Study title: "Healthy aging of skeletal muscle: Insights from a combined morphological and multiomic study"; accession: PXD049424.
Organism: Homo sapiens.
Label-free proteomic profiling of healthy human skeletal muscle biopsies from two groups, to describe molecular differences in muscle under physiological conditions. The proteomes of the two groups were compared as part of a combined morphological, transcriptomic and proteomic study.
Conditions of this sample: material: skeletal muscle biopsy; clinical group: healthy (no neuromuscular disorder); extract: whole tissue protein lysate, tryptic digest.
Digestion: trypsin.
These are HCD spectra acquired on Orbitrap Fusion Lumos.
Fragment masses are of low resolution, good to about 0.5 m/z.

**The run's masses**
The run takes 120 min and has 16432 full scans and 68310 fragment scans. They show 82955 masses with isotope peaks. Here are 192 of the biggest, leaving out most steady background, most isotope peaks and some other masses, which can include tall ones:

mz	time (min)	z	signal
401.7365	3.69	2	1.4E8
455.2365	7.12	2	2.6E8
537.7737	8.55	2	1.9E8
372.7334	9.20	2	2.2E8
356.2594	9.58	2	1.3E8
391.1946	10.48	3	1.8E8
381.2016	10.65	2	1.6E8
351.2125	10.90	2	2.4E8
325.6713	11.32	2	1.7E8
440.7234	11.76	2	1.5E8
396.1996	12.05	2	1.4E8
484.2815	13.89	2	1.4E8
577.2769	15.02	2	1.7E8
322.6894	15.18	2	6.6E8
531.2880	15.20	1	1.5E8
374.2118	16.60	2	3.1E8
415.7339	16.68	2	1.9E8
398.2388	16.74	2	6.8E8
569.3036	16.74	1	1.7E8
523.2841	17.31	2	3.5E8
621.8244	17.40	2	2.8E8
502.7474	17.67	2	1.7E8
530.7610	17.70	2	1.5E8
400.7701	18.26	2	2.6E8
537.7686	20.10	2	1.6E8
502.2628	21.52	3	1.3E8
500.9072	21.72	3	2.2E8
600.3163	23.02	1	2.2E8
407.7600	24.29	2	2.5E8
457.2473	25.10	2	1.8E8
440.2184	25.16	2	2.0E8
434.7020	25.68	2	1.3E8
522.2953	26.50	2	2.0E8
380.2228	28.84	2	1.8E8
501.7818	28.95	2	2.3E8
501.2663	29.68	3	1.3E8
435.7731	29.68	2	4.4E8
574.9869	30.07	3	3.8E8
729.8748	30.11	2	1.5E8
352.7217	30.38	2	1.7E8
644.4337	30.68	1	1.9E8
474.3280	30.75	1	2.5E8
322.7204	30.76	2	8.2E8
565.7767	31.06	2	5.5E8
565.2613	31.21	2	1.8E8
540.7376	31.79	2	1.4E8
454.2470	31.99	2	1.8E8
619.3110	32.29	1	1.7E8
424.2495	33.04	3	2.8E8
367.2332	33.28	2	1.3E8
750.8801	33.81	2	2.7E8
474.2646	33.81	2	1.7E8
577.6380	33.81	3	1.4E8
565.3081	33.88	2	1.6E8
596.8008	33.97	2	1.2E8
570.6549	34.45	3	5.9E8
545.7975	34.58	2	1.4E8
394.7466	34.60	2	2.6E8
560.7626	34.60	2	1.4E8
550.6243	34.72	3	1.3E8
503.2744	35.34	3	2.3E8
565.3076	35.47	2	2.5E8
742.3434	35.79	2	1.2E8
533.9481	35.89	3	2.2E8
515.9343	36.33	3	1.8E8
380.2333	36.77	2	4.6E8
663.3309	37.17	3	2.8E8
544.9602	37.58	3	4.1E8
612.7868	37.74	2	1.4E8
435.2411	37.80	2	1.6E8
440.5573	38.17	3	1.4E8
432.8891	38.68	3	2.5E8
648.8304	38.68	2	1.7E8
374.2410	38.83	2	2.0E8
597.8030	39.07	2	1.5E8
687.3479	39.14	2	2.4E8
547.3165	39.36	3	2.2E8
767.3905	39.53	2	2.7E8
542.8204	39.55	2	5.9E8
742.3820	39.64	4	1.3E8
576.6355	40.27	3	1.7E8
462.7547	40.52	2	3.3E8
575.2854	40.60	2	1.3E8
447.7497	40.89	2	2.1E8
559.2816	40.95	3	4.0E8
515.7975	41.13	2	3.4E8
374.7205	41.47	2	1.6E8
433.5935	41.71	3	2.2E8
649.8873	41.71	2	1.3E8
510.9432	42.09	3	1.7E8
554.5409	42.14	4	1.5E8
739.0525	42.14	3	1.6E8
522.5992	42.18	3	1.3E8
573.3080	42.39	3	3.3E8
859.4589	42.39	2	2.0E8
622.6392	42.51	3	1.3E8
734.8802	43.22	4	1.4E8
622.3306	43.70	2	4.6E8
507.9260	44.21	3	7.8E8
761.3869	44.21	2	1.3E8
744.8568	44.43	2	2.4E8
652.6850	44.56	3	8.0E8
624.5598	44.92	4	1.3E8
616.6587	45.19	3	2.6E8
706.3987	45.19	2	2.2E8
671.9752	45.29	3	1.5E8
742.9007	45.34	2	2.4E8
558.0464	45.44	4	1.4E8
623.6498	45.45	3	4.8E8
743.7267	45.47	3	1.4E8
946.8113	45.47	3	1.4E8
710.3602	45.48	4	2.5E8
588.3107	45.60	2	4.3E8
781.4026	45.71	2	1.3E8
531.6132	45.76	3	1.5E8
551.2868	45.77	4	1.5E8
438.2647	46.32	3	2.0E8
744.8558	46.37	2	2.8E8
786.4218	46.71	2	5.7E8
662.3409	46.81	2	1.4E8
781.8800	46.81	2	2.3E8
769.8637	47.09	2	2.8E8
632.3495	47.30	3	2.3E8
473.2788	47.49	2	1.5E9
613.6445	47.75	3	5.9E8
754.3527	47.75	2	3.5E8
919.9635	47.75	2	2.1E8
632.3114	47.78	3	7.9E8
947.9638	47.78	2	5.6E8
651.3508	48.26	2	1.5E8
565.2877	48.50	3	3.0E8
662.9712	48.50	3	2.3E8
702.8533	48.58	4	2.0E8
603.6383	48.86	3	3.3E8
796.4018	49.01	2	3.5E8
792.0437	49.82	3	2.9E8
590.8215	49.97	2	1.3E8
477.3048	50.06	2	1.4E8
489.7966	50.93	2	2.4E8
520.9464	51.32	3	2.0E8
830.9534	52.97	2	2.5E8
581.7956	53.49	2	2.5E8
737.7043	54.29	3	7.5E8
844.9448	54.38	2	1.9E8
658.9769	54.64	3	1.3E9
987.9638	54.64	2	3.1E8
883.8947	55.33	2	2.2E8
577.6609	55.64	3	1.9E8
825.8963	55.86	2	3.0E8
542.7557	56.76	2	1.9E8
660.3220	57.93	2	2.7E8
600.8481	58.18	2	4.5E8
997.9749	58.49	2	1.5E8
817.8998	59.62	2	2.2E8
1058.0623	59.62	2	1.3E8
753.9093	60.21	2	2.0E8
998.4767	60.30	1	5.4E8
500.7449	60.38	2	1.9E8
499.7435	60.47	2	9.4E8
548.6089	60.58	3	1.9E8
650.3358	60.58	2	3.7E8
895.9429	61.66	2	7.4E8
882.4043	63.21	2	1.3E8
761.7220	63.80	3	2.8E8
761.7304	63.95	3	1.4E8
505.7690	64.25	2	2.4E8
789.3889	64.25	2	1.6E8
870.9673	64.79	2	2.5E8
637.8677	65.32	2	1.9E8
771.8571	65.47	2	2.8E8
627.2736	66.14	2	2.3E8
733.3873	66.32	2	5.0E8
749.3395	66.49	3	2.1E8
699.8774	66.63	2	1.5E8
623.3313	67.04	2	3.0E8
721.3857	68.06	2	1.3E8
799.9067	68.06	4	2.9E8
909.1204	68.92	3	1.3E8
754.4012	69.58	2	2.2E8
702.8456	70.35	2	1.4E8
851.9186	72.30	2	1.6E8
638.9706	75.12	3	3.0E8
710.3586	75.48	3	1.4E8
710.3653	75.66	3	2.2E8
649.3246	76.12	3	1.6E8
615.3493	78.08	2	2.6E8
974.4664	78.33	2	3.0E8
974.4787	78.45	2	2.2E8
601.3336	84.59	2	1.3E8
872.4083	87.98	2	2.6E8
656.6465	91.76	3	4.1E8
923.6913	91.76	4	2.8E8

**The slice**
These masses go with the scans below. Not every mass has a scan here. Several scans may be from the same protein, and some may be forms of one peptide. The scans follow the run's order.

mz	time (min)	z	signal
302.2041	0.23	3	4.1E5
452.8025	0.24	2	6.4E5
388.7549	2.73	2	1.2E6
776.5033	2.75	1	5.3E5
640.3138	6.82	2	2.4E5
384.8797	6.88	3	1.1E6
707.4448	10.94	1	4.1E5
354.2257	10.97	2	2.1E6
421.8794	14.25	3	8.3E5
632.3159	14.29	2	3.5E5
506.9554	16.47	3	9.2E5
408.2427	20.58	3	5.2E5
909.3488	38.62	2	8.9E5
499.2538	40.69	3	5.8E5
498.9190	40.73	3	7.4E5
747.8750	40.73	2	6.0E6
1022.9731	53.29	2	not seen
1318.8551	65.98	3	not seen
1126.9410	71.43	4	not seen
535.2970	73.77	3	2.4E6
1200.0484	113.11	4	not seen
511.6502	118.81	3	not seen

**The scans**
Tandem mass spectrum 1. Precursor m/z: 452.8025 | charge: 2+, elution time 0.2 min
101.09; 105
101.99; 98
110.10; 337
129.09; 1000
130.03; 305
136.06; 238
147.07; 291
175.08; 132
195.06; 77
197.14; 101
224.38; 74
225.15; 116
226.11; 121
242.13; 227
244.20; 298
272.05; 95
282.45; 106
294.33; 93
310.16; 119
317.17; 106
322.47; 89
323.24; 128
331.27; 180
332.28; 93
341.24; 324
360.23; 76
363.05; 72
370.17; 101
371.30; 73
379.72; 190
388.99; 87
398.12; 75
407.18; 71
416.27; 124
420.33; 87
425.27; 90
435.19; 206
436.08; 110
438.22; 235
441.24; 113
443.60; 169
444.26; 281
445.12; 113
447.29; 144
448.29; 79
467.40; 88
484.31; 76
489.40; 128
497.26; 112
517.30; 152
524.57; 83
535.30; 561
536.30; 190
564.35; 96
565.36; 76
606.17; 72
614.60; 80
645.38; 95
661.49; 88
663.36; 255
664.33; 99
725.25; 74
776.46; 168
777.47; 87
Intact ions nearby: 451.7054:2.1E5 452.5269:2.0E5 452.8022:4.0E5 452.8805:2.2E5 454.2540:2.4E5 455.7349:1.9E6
Putative peptide: KLKPPPPK, probability 99%
Protein: Titin (TTN, Q8WZ42)
Assignments:
147.07	y1
244.20	y2
341.24	y3
438.22	y4
535.30	y5
663.36	y6
776.46	y7
242.13	b2
370.17	b3
467.40	b4
564.35	b5
661.49	b6
129.09	y1-H2O
226.11	y2-H2O
225.15	b2-NH3
101.09	a1
536.30	y5 13C
664.33	y6 13C
777.47	y7 13C

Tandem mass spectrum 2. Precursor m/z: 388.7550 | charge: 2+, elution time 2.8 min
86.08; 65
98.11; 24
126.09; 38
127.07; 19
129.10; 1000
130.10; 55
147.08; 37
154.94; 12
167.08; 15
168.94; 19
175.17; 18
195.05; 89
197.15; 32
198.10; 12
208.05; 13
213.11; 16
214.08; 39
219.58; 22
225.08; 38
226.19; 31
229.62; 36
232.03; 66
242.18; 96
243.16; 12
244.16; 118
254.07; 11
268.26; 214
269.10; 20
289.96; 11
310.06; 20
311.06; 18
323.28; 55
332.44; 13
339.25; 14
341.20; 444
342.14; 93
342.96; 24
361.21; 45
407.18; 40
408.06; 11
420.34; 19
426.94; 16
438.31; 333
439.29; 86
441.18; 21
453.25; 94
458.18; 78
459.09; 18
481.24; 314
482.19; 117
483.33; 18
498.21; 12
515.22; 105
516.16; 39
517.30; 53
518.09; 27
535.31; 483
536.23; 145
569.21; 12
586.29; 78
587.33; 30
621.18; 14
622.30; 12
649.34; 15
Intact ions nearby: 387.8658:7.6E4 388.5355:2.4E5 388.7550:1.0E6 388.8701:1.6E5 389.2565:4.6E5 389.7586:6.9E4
Relative to scan 1, the neutral mass is about 128.10 Da lighter. Shared peaks include that scan's y1, y2, y3, y4 and y5. Moved by the same mass: that scan's b3 to 242.18 (b2 here).
Putative peptide: LKPPPPK, probability 99%
Protein: Titin (TTN, Q8WZ42)
Assignments:
147.08	y1
244.16	y2
341.20	y3
438.31	y4
535.31	y5
268.26	y5²⁺
242.18	b2
129.10	y1-H2O
323.28	y3-H2O
517.30	y5-H2O
225.08	b2-NH3
515.22	b5-H2O
439.29	y4 13C
516.16	b5-H2O 13C
536.23	y5 13C

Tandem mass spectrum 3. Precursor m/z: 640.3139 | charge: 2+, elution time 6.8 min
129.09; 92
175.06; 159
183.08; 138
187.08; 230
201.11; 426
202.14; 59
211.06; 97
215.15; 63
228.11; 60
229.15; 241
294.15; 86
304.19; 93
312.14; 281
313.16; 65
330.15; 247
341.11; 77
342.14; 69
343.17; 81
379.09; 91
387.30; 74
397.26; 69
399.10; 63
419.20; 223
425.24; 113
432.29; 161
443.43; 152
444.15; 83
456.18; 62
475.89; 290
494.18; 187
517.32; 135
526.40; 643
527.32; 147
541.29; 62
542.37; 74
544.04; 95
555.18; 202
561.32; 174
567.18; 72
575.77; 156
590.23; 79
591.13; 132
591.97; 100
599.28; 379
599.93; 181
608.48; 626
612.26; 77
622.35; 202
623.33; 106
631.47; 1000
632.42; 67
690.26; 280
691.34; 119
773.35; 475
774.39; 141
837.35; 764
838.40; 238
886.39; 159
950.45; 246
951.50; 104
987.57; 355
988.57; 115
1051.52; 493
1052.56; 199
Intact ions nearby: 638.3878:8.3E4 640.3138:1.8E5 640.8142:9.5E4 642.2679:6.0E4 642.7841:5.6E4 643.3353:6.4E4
Putative peptide: EVTIM[+15.9949]EEKER, probability 99%
Protein: Titin (TTN, Q8WZ42)
Assignments:
175.06	y1
304.19	y2
432.29	y3
561.32	y4
690.26	y5
837.35	y6
419.20	y6²⁺
950.45	y7
475.89	y7²⁺
1051.52	y8
526.40	y8²⁺
575.77	y9²⁺
229.15	b2
330.15	b3
590.23	b5
211.06	b2-H2O
312.14	b3-H2O
425.24	b4-H2O
201.11	a2
631.47	prec-H2O²⁺
691.34	y5 13C
838.40	y6 13C
951.50	y7 13C
1052.56	y8 13C

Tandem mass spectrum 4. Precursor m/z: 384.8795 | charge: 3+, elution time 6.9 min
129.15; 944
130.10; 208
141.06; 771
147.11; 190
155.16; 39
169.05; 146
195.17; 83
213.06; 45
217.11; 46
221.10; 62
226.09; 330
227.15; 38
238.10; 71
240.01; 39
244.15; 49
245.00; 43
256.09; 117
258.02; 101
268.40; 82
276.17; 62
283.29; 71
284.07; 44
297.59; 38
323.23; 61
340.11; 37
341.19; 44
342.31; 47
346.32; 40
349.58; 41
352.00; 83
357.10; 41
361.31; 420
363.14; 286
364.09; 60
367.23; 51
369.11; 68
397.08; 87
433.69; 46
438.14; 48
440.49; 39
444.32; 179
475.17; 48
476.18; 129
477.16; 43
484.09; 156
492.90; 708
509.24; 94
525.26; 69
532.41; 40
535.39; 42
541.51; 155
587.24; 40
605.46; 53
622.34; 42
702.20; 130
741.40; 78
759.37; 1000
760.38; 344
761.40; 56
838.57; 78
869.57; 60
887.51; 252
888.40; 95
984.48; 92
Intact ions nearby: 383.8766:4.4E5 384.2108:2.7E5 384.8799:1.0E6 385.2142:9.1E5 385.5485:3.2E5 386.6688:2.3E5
Putative peptide: APPKGPEISEK, probability 99%
Protein: Titin (TTN, Q8WZ42)
Assignments:
147.11	y1
276.17	y2
363.14	y3
476.18	y4
702.20	y6
352.00	y6²⁺
759.37	y7
887.51	y8
444.32	y8²⁺
984.48	y9
492.90	y9²⁺
541.51	y10²⁺
361.31	y10³⁺
169.05	b2
226.09	b5²⁺
129.15	y1-H2O
258.02	y2-H2O
587.24	y5-H2O
141.06	a2
238.10	a3
364.09	y3 13C
477.16	y4 13C
760.38	y7 13C
888.40	y8 13C

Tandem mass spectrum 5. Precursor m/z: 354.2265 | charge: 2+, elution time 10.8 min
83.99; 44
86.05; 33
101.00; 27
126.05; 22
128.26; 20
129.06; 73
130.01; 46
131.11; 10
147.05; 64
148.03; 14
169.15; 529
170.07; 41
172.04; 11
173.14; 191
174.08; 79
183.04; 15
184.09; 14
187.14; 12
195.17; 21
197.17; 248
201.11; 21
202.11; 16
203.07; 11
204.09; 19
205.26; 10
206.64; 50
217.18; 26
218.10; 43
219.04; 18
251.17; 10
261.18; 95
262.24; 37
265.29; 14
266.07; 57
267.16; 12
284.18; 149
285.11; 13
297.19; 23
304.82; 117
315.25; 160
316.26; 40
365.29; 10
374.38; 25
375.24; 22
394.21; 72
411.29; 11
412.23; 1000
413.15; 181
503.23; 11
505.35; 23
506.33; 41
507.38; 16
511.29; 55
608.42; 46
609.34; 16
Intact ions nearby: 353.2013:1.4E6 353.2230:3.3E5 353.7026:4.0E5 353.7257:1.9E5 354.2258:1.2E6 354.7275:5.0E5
Putative peptide: VPVPPAK, probability 99%
Protein: Titin (TTN, Q8WZ42)
Assignments:
147.05	y1
218.10	y2
315.25	y3
412.23	y4
206.64	y4²⁺
511.29	y5
608.42	y6
304.82	y6²⁺
197.17	b2
129.06	y1-H2O
201.11	y2-NH3
297.19	y3-H2O
394.21	y4-H2O
169.15	a2
413.15	y4 13C
609.34	y6 13C

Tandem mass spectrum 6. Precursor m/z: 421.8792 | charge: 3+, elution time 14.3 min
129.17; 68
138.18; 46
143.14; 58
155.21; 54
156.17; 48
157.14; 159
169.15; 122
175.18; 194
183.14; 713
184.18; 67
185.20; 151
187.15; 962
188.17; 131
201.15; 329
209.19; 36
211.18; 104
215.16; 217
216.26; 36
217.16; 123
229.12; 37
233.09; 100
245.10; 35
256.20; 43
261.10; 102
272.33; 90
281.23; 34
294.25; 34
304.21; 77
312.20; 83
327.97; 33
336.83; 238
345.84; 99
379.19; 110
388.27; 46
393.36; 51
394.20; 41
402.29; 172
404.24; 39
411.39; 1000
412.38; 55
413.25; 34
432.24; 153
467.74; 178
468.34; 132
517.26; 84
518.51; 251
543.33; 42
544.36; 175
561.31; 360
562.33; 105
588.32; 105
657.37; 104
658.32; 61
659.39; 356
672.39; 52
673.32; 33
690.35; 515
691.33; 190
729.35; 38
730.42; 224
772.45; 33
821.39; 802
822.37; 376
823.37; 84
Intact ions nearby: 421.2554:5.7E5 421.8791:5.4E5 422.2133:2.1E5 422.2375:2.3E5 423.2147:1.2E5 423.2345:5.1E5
Against scan 3, the neutral mass is about 16.00 Da lighter. Recurring here: scan 3's b2, y1, y2, y3, y4 and y5. Shifted by that mass, divided by the ion's charge: that scan's y6 to 821.39, y6²⁺ to 411.39, y7²⁺ to 467.74, y8²⁺ to 518.51.
Putative peptide: EVTIMEEKER, probability 99%
Protein: Titin (TTN, Q8WZ42)
Assignments:
175.18	y1
304.21	y2
432.24	y3
561.31	y4
281.23	y4²⁺
690.35	y5
345.84	y5²⁺
821.39	y6
411.39	y6²⁺
467.74	y7²⁺
518.51	y8²⁺
379.19	y9³⁺
229.12	b2
157.14	y1-H2O
543.33	y4-H2O
336.83	y5-H2O²⁺
402.29	y6-H2O²⁺
211.18	b2-H2O
201.15	a2
312.20	b3-H2O or y7³⁺
562.33	y4 13C
691.33	y5 13C
822.37	y6 13C

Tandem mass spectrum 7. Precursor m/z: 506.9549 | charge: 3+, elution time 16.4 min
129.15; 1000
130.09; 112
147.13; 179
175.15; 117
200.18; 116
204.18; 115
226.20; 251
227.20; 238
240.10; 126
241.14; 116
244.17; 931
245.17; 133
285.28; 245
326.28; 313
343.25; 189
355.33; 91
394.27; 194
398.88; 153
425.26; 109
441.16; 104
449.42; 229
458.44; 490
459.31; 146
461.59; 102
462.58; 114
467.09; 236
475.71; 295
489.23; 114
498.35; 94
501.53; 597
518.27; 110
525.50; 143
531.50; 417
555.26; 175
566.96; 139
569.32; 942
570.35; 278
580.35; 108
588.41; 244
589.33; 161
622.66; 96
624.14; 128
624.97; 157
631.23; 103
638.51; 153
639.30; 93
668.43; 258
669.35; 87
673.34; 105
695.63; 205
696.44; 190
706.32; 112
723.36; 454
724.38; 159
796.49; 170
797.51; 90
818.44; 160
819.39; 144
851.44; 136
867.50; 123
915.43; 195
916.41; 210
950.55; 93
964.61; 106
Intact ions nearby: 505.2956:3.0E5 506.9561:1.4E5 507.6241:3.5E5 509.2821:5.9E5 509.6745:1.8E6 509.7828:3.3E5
Putative peptide: KEEAPPAKVPEVPK, probability 99%
Protein: Titin (TTN, Q8WZ42)
Assignments:
147.13	y1
244.17	y2
343.25	y3
569.32	y5
668.43	y6
796.49	y7
398.88	y7²⁺
867.50	y8
964.61	y9
531.50	y10²⁺
566.96	y11²⁺
555.26	b5
723.36	b7
851.44	b8
950.55	b9
475.71	b9²⁺
638.51	b12²⁺
129.15	y1-H2O
226.20	y2-H2O
240.10	b2-H2O
570.35	y5 13C
669.35	y6 13C
724.38	b7 13C
797.51	y7 13C

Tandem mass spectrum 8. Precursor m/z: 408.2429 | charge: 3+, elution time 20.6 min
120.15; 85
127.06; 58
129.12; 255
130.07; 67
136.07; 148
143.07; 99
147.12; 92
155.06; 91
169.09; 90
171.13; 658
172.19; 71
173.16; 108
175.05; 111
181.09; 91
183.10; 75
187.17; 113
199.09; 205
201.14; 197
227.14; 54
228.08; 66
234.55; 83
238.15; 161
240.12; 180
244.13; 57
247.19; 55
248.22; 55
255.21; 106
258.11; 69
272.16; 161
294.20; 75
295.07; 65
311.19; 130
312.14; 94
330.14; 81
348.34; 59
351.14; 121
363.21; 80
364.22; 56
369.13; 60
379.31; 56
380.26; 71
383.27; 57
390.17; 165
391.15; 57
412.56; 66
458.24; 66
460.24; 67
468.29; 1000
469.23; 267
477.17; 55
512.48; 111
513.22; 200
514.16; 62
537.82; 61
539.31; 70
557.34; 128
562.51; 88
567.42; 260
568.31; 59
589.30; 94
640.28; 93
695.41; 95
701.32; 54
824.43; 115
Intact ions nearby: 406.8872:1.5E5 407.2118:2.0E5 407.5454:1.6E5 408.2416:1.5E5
Putative peptide: VVAEEKVPVPR, probability 99%
Protein: Titin (TTN, Q8WZ42)
Assignments:
175.05	y1
272.16	y2
468.29	y4
567.42	y5
695.41	y6
348.34	y6²⁺
824.43	y7
477.17	y8²⁺
513.22	y9²⁺
562.51	y10²⁺
199.09	b2
181.09	b2-H2O
171.13	a2
469.23	y4 13C
568.31	y5 13C

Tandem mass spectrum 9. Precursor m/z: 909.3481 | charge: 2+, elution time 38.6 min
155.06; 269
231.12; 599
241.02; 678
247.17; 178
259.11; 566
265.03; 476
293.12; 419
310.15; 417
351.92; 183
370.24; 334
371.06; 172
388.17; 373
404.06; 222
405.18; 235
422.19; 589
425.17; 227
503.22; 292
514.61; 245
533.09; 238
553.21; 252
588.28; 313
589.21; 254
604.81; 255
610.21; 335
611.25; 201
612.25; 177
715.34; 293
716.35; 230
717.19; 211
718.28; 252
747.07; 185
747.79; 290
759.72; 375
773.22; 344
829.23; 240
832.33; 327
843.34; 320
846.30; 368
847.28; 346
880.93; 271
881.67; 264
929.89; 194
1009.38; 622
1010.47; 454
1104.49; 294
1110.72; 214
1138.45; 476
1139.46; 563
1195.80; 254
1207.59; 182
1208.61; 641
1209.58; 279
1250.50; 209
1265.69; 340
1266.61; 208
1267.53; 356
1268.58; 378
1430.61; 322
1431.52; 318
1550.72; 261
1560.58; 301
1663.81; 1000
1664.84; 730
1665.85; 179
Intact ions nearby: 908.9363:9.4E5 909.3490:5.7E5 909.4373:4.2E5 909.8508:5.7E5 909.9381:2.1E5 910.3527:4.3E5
Putative peptide: EEEYEEYEEYDYK, probability 99%
Protein: Titin (TTN, Q8WZ42)
Assignments:
310.15	y2
425.17	y3
588.28	y4
846.30	y6
1009.38	y7
1138.45	y8
1267.53	y9
1430.61	y10
259.11	b2
388.17	b3
293.12	y2-NH3
829.23	y6-NH3
1250.50	y9-NH3
241.02	b2-H2O
533.09	b4-H2O
231.12	a2
1010.47	y7 13C
1431.52	y10 13C

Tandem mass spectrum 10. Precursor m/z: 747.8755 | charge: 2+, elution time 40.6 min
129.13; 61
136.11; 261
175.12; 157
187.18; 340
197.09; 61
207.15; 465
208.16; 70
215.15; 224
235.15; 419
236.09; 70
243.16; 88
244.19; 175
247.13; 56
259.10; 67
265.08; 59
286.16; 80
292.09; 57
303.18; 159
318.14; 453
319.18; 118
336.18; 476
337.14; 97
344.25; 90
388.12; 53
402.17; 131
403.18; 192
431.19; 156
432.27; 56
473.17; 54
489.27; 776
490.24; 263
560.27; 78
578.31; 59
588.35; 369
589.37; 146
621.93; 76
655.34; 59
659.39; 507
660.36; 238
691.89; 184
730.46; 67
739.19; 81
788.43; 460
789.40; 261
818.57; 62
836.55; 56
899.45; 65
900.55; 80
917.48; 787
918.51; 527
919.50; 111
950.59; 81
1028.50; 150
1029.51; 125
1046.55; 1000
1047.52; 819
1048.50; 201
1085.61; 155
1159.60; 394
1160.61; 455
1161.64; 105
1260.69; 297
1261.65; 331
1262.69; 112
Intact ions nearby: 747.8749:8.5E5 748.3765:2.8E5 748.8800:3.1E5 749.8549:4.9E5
Putative peptide: AYTLEEEAVSVQR, probability 99%
Protein: Titin (TTN, Q8WZ42)
Assignments:
175.12	y1
303.18	y2
402.17	y3
489.27	y4
588.35	y5
659.39	y6
788.43	y7
917.48	y8
1046.55	y9
1159.60	y10
1260.69	y11
235.15	b2
336.18	b3
578.31	b5
836.55	b7
286.16	y2-NH3
899.45	y8-H2O
900.55	y8-NH3
1028.50	y9-H2O
621.93	y11-H2O²⁺
318.14	b3-H2O
431.19	b4-H2O
560.27	b5-H2O
207.15	a2
739.19	prec-H2O²⁺
136.11	imm Y
432.27	b4-H2O 13C
490.24	y4 13C
589.37	y5 13C
660.36	y6 13C
789.40	y7 13C
918.51	y8 13C
1047.52	y9 13C

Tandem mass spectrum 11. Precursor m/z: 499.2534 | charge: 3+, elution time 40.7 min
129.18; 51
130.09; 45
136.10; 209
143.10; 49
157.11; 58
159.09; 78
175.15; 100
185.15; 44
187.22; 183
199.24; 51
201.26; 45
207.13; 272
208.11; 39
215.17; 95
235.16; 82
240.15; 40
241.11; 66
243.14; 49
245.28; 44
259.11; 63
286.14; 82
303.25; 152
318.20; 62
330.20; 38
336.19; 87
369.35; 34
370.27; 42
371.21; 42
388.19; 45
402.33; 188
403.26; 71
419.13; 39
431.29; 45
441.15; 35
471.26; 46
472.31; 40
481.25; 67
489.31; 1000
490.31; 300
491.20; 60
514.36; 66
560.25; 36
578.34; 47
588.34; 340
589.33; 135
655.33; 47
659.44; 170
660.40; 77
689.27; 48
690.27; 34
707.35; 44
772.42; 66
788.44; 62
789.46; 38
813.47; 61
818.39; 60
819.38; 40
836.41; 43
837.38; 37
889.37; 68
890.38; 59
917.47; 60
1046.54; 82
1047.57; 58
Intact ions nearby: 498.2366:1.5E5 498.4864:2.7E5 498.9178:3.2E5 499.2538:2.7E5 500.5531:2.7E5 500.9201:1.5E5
Putative peptide: AYTLEEEAVSVQR via the M+1 peak, probability 99%
Protein: Titin (TTN, Q8WZ42)
Assignments:
175.15	y1
303.25	y2
402.33	y3
489.31	y4
588.34	y5
659.44	y6
330.20	y6²⁺
788.44	y7
917.47	y8
1046.54	y9
235.16	b2
336.19	b3
578.34	b5
707.35	b6
836.41	b7
157.11	y1-H2O
286.14	y2-NH3
471.26	y4-H2O
318.20	b3-H2O
431.29	b4-H2O
818.39	b7-H2O
207.13	a2
136.10	imm Y
403.26	y3 13C
490.31	y4 13C
589.33	y5 13C
660.40	y6 13C
789.46	y7 13C
819.38	b7-H2O 13C
1047.57	y9 13C

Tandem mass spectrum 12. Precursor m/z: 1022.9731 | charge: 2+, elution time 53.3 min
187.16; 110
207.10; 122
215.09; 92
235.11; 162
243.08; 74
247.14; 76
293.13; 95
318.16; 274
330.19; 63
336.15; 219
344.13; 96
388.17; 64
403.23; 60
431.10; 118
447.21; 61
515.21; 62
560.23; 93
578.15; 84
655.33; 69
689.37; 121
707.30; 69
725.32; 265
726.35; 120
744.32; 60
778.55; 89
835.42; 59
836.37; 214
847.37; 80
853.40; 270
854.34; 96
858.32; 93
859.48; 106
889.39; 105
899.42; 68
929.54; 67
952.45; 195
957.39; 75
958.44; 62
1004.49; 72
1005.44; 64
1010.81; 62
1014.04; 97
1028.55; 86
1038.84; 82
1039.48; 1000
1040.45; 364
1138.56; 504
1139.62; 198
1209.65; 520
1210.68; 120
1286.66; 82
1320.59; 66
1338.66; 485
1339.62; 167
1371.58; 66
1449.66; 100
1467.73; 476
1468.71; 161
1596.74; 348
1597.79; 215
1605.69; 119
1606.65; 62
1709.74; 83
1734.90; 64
Against scan 10, this peptide measures about 550.20 Da heavier. Shared peaks include that scan's b2, b3, b5 and b7. Moved by the same mass: scan 10's y1 to 725.32 (y5 here), y2 to 853.40 (y6 here), y3 to 952.45 (y7 here), y4 to 1039.48 (y8 here), y5 to 1138.56 (y9 here).
Putative peptide: AYTLEEEAVSVQREEEY, probability 99%
Protein: Titin (TTN, Q8WZ42)
Assignments:
725.32	y5
853.40	y6
952.45	y7
1039.48	y8
1138.56	y9
1209.65	y10
1338.66	y11
1467.73	y12
1596.74	y13
1709.74	y14
235.11	b2
336.15	b3
578.15	b5
836.37	b7
1605.69	b14
1734.90	b15
293.13	y2-H2O
835.42	y6-H2O
1449.66	y12-H2O
318.16	b3-H2O
431.10	b4-H2O
560.23	b5-H2O
689.37	b6-H2O
889.39	b8-H2O
207.10	a2
1014.04	prec-H2O²⁺
726.35	y5 13C
854.34	y6 13C
1040.45	y8 13C
1139.62	y9 13C
1210.68	y10 13C
1339.62	y11 13C
1468.71	y12 13C
1597.79	y13 13C
1606.65	b14 13C

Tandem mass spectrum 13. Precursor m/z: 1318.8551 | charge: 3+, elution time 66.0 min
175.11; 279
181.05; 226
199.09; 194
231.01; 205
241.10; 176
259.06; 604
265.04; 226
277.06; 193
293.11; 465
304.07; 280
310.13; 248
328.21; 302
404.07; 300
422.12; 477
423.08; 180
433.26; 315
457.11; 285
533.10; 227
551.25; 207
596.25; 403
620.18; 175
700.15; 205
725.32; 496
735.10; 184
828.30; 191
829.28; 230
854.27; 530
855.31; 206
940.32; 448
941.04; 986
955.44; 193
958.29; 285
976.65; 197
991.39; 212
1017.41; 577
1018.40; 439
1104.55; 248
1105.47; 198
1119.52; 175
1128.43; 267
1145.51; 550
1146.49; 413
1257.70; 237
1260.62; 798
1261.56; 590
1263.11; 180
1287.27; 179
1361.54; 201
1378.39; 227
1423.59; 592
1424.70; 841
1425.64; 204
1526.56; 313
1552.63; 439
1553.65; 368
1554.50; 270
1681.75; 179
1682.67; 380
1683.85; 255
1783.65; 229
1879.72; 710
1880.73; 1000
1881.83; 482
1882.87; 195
Putative peptide: EEYEEYDYKEFEEYEPTEEYDQYEEYEER, probability 99%
Protein: Titin (TTN, Q8WZ42)
Assignments:
175.11	y1
304.07	y2
433.26	y3
596.25	y4
725.32	y5
854.27	y6
1017.41	y7
1145.51	y8
1260.62	y9
1423.59	y10
1552.63	y11
1681.75	y12
1879.72	y14
259.06	b2
422.12	b3
551.25	b4
958.29	b7
1378.39	b10
828.30	b12²⁺
1783.65	b13
241.10	b2-H2O
404.07	b3-H2O
533.10	b4-H2O
1361.54	b10-NH3
1257.70	b19-H2O²⁺
231.01	a2
940.32	y14²⁺ or b7-H2O
1128.43	y8-NH3 or b17-H2O²⁺
423.08	b3 13C
855.31	y6 13C
1018.40	y7 13C
1146.49	y8 13C
1261.56	y9 13C
1553.65	y11 13C
1880.73	y14 13C

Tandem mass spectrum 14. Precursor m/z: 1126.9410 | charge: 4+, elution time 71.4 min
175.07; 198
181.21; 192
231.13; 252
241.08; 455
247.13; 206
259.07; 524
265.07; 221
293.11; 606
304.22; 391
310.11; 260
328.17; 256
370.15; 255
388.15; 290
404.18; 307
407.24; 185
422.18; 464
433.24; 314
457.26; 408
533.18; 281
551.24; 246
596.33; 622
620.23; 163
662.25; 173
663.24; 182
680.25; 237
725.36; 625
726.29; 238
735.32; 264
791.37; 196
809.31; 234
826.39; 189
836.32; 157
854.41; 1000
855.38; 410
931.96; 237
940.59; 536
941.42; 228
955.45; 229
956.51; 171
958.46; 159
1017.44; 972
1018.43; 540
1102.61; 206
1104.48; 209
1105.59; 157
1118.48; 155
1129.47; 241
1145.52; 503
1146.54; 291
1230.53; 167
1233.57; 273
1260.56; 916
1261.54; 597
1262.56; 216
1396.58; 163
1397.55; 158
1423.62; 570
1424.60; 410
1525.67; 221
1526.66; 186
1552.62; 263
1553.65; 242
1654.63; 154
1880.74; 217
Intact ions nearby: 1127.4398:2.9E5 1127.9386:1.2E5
Compared with scan 13, this peptide measures about 550.19 Da heavier. The peaks in common include scan 13's y4, y5, y6, y7, y8, y9, y10 and y11.
Putative peptide: EEEYEEYEEYDYKEFEEYEPTEEYDQYEEYEER, probability 99%
Protein: Titin (TTN, Q8WZ42)
Assignments:
175.07	y1
304.22	y2
433.24	y3
596.33	y4
725.36	y5
854.41	y6
1017.44	y7
1145.52	y8
1260.56	y9
1423.62	y10
1552.62	y11
940.59	y14²⁺
259.07	b2
388.15	b3
551.24	b4
680.25	b5
809.31	b6
1230.53	b9
241.08	b2-H2O
370.15	b3-H2O
533.18	b4-H2O
662.25	b5-H2O
663.24	b5-NH3
791.37	b6-H2O
1654.63	b12-NH3
231.13	a2
836.32	y6-H2O or b12²⁺
726.29	y5 13C
855.38	y6 13C
1018.43	y7 13C
1146.54	y8 13C
1261.54	y9 13C
1424.60	y10 13C
1553.65	y11 13C

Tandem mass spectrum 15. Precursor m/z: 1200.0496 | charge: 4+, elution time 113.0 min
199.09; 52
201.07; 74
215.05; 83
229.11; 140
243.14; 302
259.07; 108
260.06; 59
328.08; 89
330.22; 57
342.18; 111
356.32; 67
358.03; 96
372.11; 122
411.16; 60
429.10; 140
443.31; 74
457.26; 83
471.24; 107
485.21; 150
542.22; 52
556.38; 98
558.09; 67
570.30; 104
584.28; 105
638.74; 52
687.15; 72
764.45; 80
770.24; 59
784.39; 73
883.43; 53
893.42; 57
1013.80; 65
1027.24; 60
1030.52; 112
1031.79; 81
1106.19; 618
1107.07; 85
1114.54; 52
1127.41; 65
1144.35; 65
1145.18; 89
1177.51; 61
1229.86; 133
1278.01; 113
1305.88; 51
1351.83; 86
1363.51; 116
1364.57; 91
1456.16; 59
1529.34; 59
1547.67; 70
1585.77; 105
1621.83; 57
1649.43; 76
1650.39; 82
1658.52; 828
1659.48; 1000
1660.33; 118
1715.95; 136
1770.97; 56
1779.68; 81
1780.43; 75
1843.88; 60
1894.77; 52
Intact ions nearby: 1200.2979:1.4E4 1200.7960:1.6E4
Putative peptide: LELEVVEAEVEEIPEEEEFHEVEEYFEEGEFHEVEEFIK, probability 99%
Protein: Titin (TTN, Q8WZ42)
Assignments:
764.45	y6
893.42	y7
1030.52	y8
1177.51	y9
1363.51	y11
1621.83	y13
1145.18	y18²⁺
1278.01	y20²⁺
1351.83	y21²⁺
1658.52	y26²⁺
1106.19	y26³⁺
1779.68	y28²⁺
1843.88	y29²⁺
1229.86	y29³⁺
243.14	b2
356.32	b3
485.21	b4
584.28	b5
342.18	b6²⁺
883.43	b8
215.05	a2
457.26	a4
784.39	a7
556.38	b10²⁺ or a5
1364.57	y11 13C

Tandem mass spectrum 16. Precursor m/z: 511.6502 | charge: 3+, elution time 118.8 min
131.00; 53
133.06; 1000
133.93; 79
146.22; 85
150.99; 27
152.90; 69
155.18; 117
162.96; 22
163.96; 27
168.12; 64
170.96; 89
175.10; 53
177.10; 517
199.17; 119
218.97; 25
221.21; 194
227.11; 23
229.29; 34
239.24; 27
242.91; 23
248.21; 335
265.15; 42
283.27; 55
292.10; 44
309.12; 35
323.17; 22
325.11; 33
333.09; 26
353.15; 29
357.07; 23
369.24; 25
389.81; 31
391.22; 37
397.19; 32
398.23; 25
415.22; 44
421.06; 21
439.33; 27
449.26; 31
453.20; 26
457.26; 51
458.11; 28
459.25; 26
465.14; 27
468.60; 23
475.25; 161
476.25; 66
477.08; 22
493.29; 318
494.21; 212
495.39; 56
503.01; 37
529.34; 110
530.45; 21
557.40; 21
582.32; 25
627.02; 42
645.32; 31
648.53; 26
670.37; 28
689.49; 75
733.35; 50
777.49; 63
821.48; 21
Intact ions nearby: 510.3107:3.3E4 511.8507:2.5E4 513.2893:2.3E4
Putative peptide: AVPEEKVPVPIPKK via the M+2 peak, probability 25%
Protein: Titin (TTN, Q8WZ42), if the peptide is right
Assignments:
582.32	y5
170.96	b2
397.19	b4
199.17	b4²⁺
475.25	b9²⁺

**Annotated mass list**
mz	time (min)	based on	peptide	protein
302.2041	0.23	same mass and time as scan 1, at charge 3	KLKPPPPK	TTN
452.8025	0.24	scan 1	KLKPPPPK	TTN
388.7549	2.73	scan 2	LKPPPPK	TTN
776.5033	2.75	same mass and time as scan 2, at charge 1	LKPPPPK	TTN
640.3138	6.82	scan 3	EVTIM[+15.9949]EEKER	TTN
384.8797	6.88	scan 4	APPKGPEISEK	TTN
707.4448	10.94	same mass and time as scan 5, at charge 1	VPVPPAK	TTN
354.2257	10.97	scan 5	VPVPPAK	TTN
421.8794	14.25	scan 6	EVTIMEEKER	TTN
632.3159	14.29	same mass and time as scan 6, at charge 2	EVTIMEEKER	TTN
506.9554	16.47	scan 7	KEEAPPAKVPEVPK	TTN
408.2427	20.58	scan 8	VVAEEKVPVPR	TTN
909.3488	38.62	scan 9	EEEYEEYEEYDYK	TTN
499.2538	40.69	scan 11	AYTLEEEAVSVQR via the M+1 peak	TTN
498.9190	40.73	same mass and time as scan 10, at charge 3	AYTLEEEAVSVQR	TTN
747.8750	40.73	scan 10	AYTLEEEAVSVQR	TTN
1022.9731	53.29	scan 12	AYTLEEEAVSVQREEEY	TTN
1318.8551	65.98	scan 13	EEYEEYDYKEFEEYEPTEEYDQYEEYEER	TTN
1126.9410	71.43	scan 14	EEEYEEYEEYDYKEFEEYEPTEEYDQYEEYEER	TTN
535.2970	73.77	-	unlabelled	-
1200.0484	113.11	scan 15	LELEVVEAEVEEIPEEEEFHEVEEYFEEGEFHEVEEFIK	TTN
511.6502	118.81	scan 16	AVPEEKVPVPIPKK via the M+2 peak (only a guess)	TTN, if the peptide is right

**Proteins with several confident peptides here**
- Scans 1, 2, 3, 4, 5, 6, 7, 8, 9, 10, 11, 12, 13, 14 and 15: 13 peptides of Titin (TTN, Q8WZ42). These scans cover residues 10646-10701, 10758-10765, 10804-10814, 11131-11144, 11292-11330, 11365-11375 and 11437-11443 of its 34350 residues. Scan 16 may belong here too.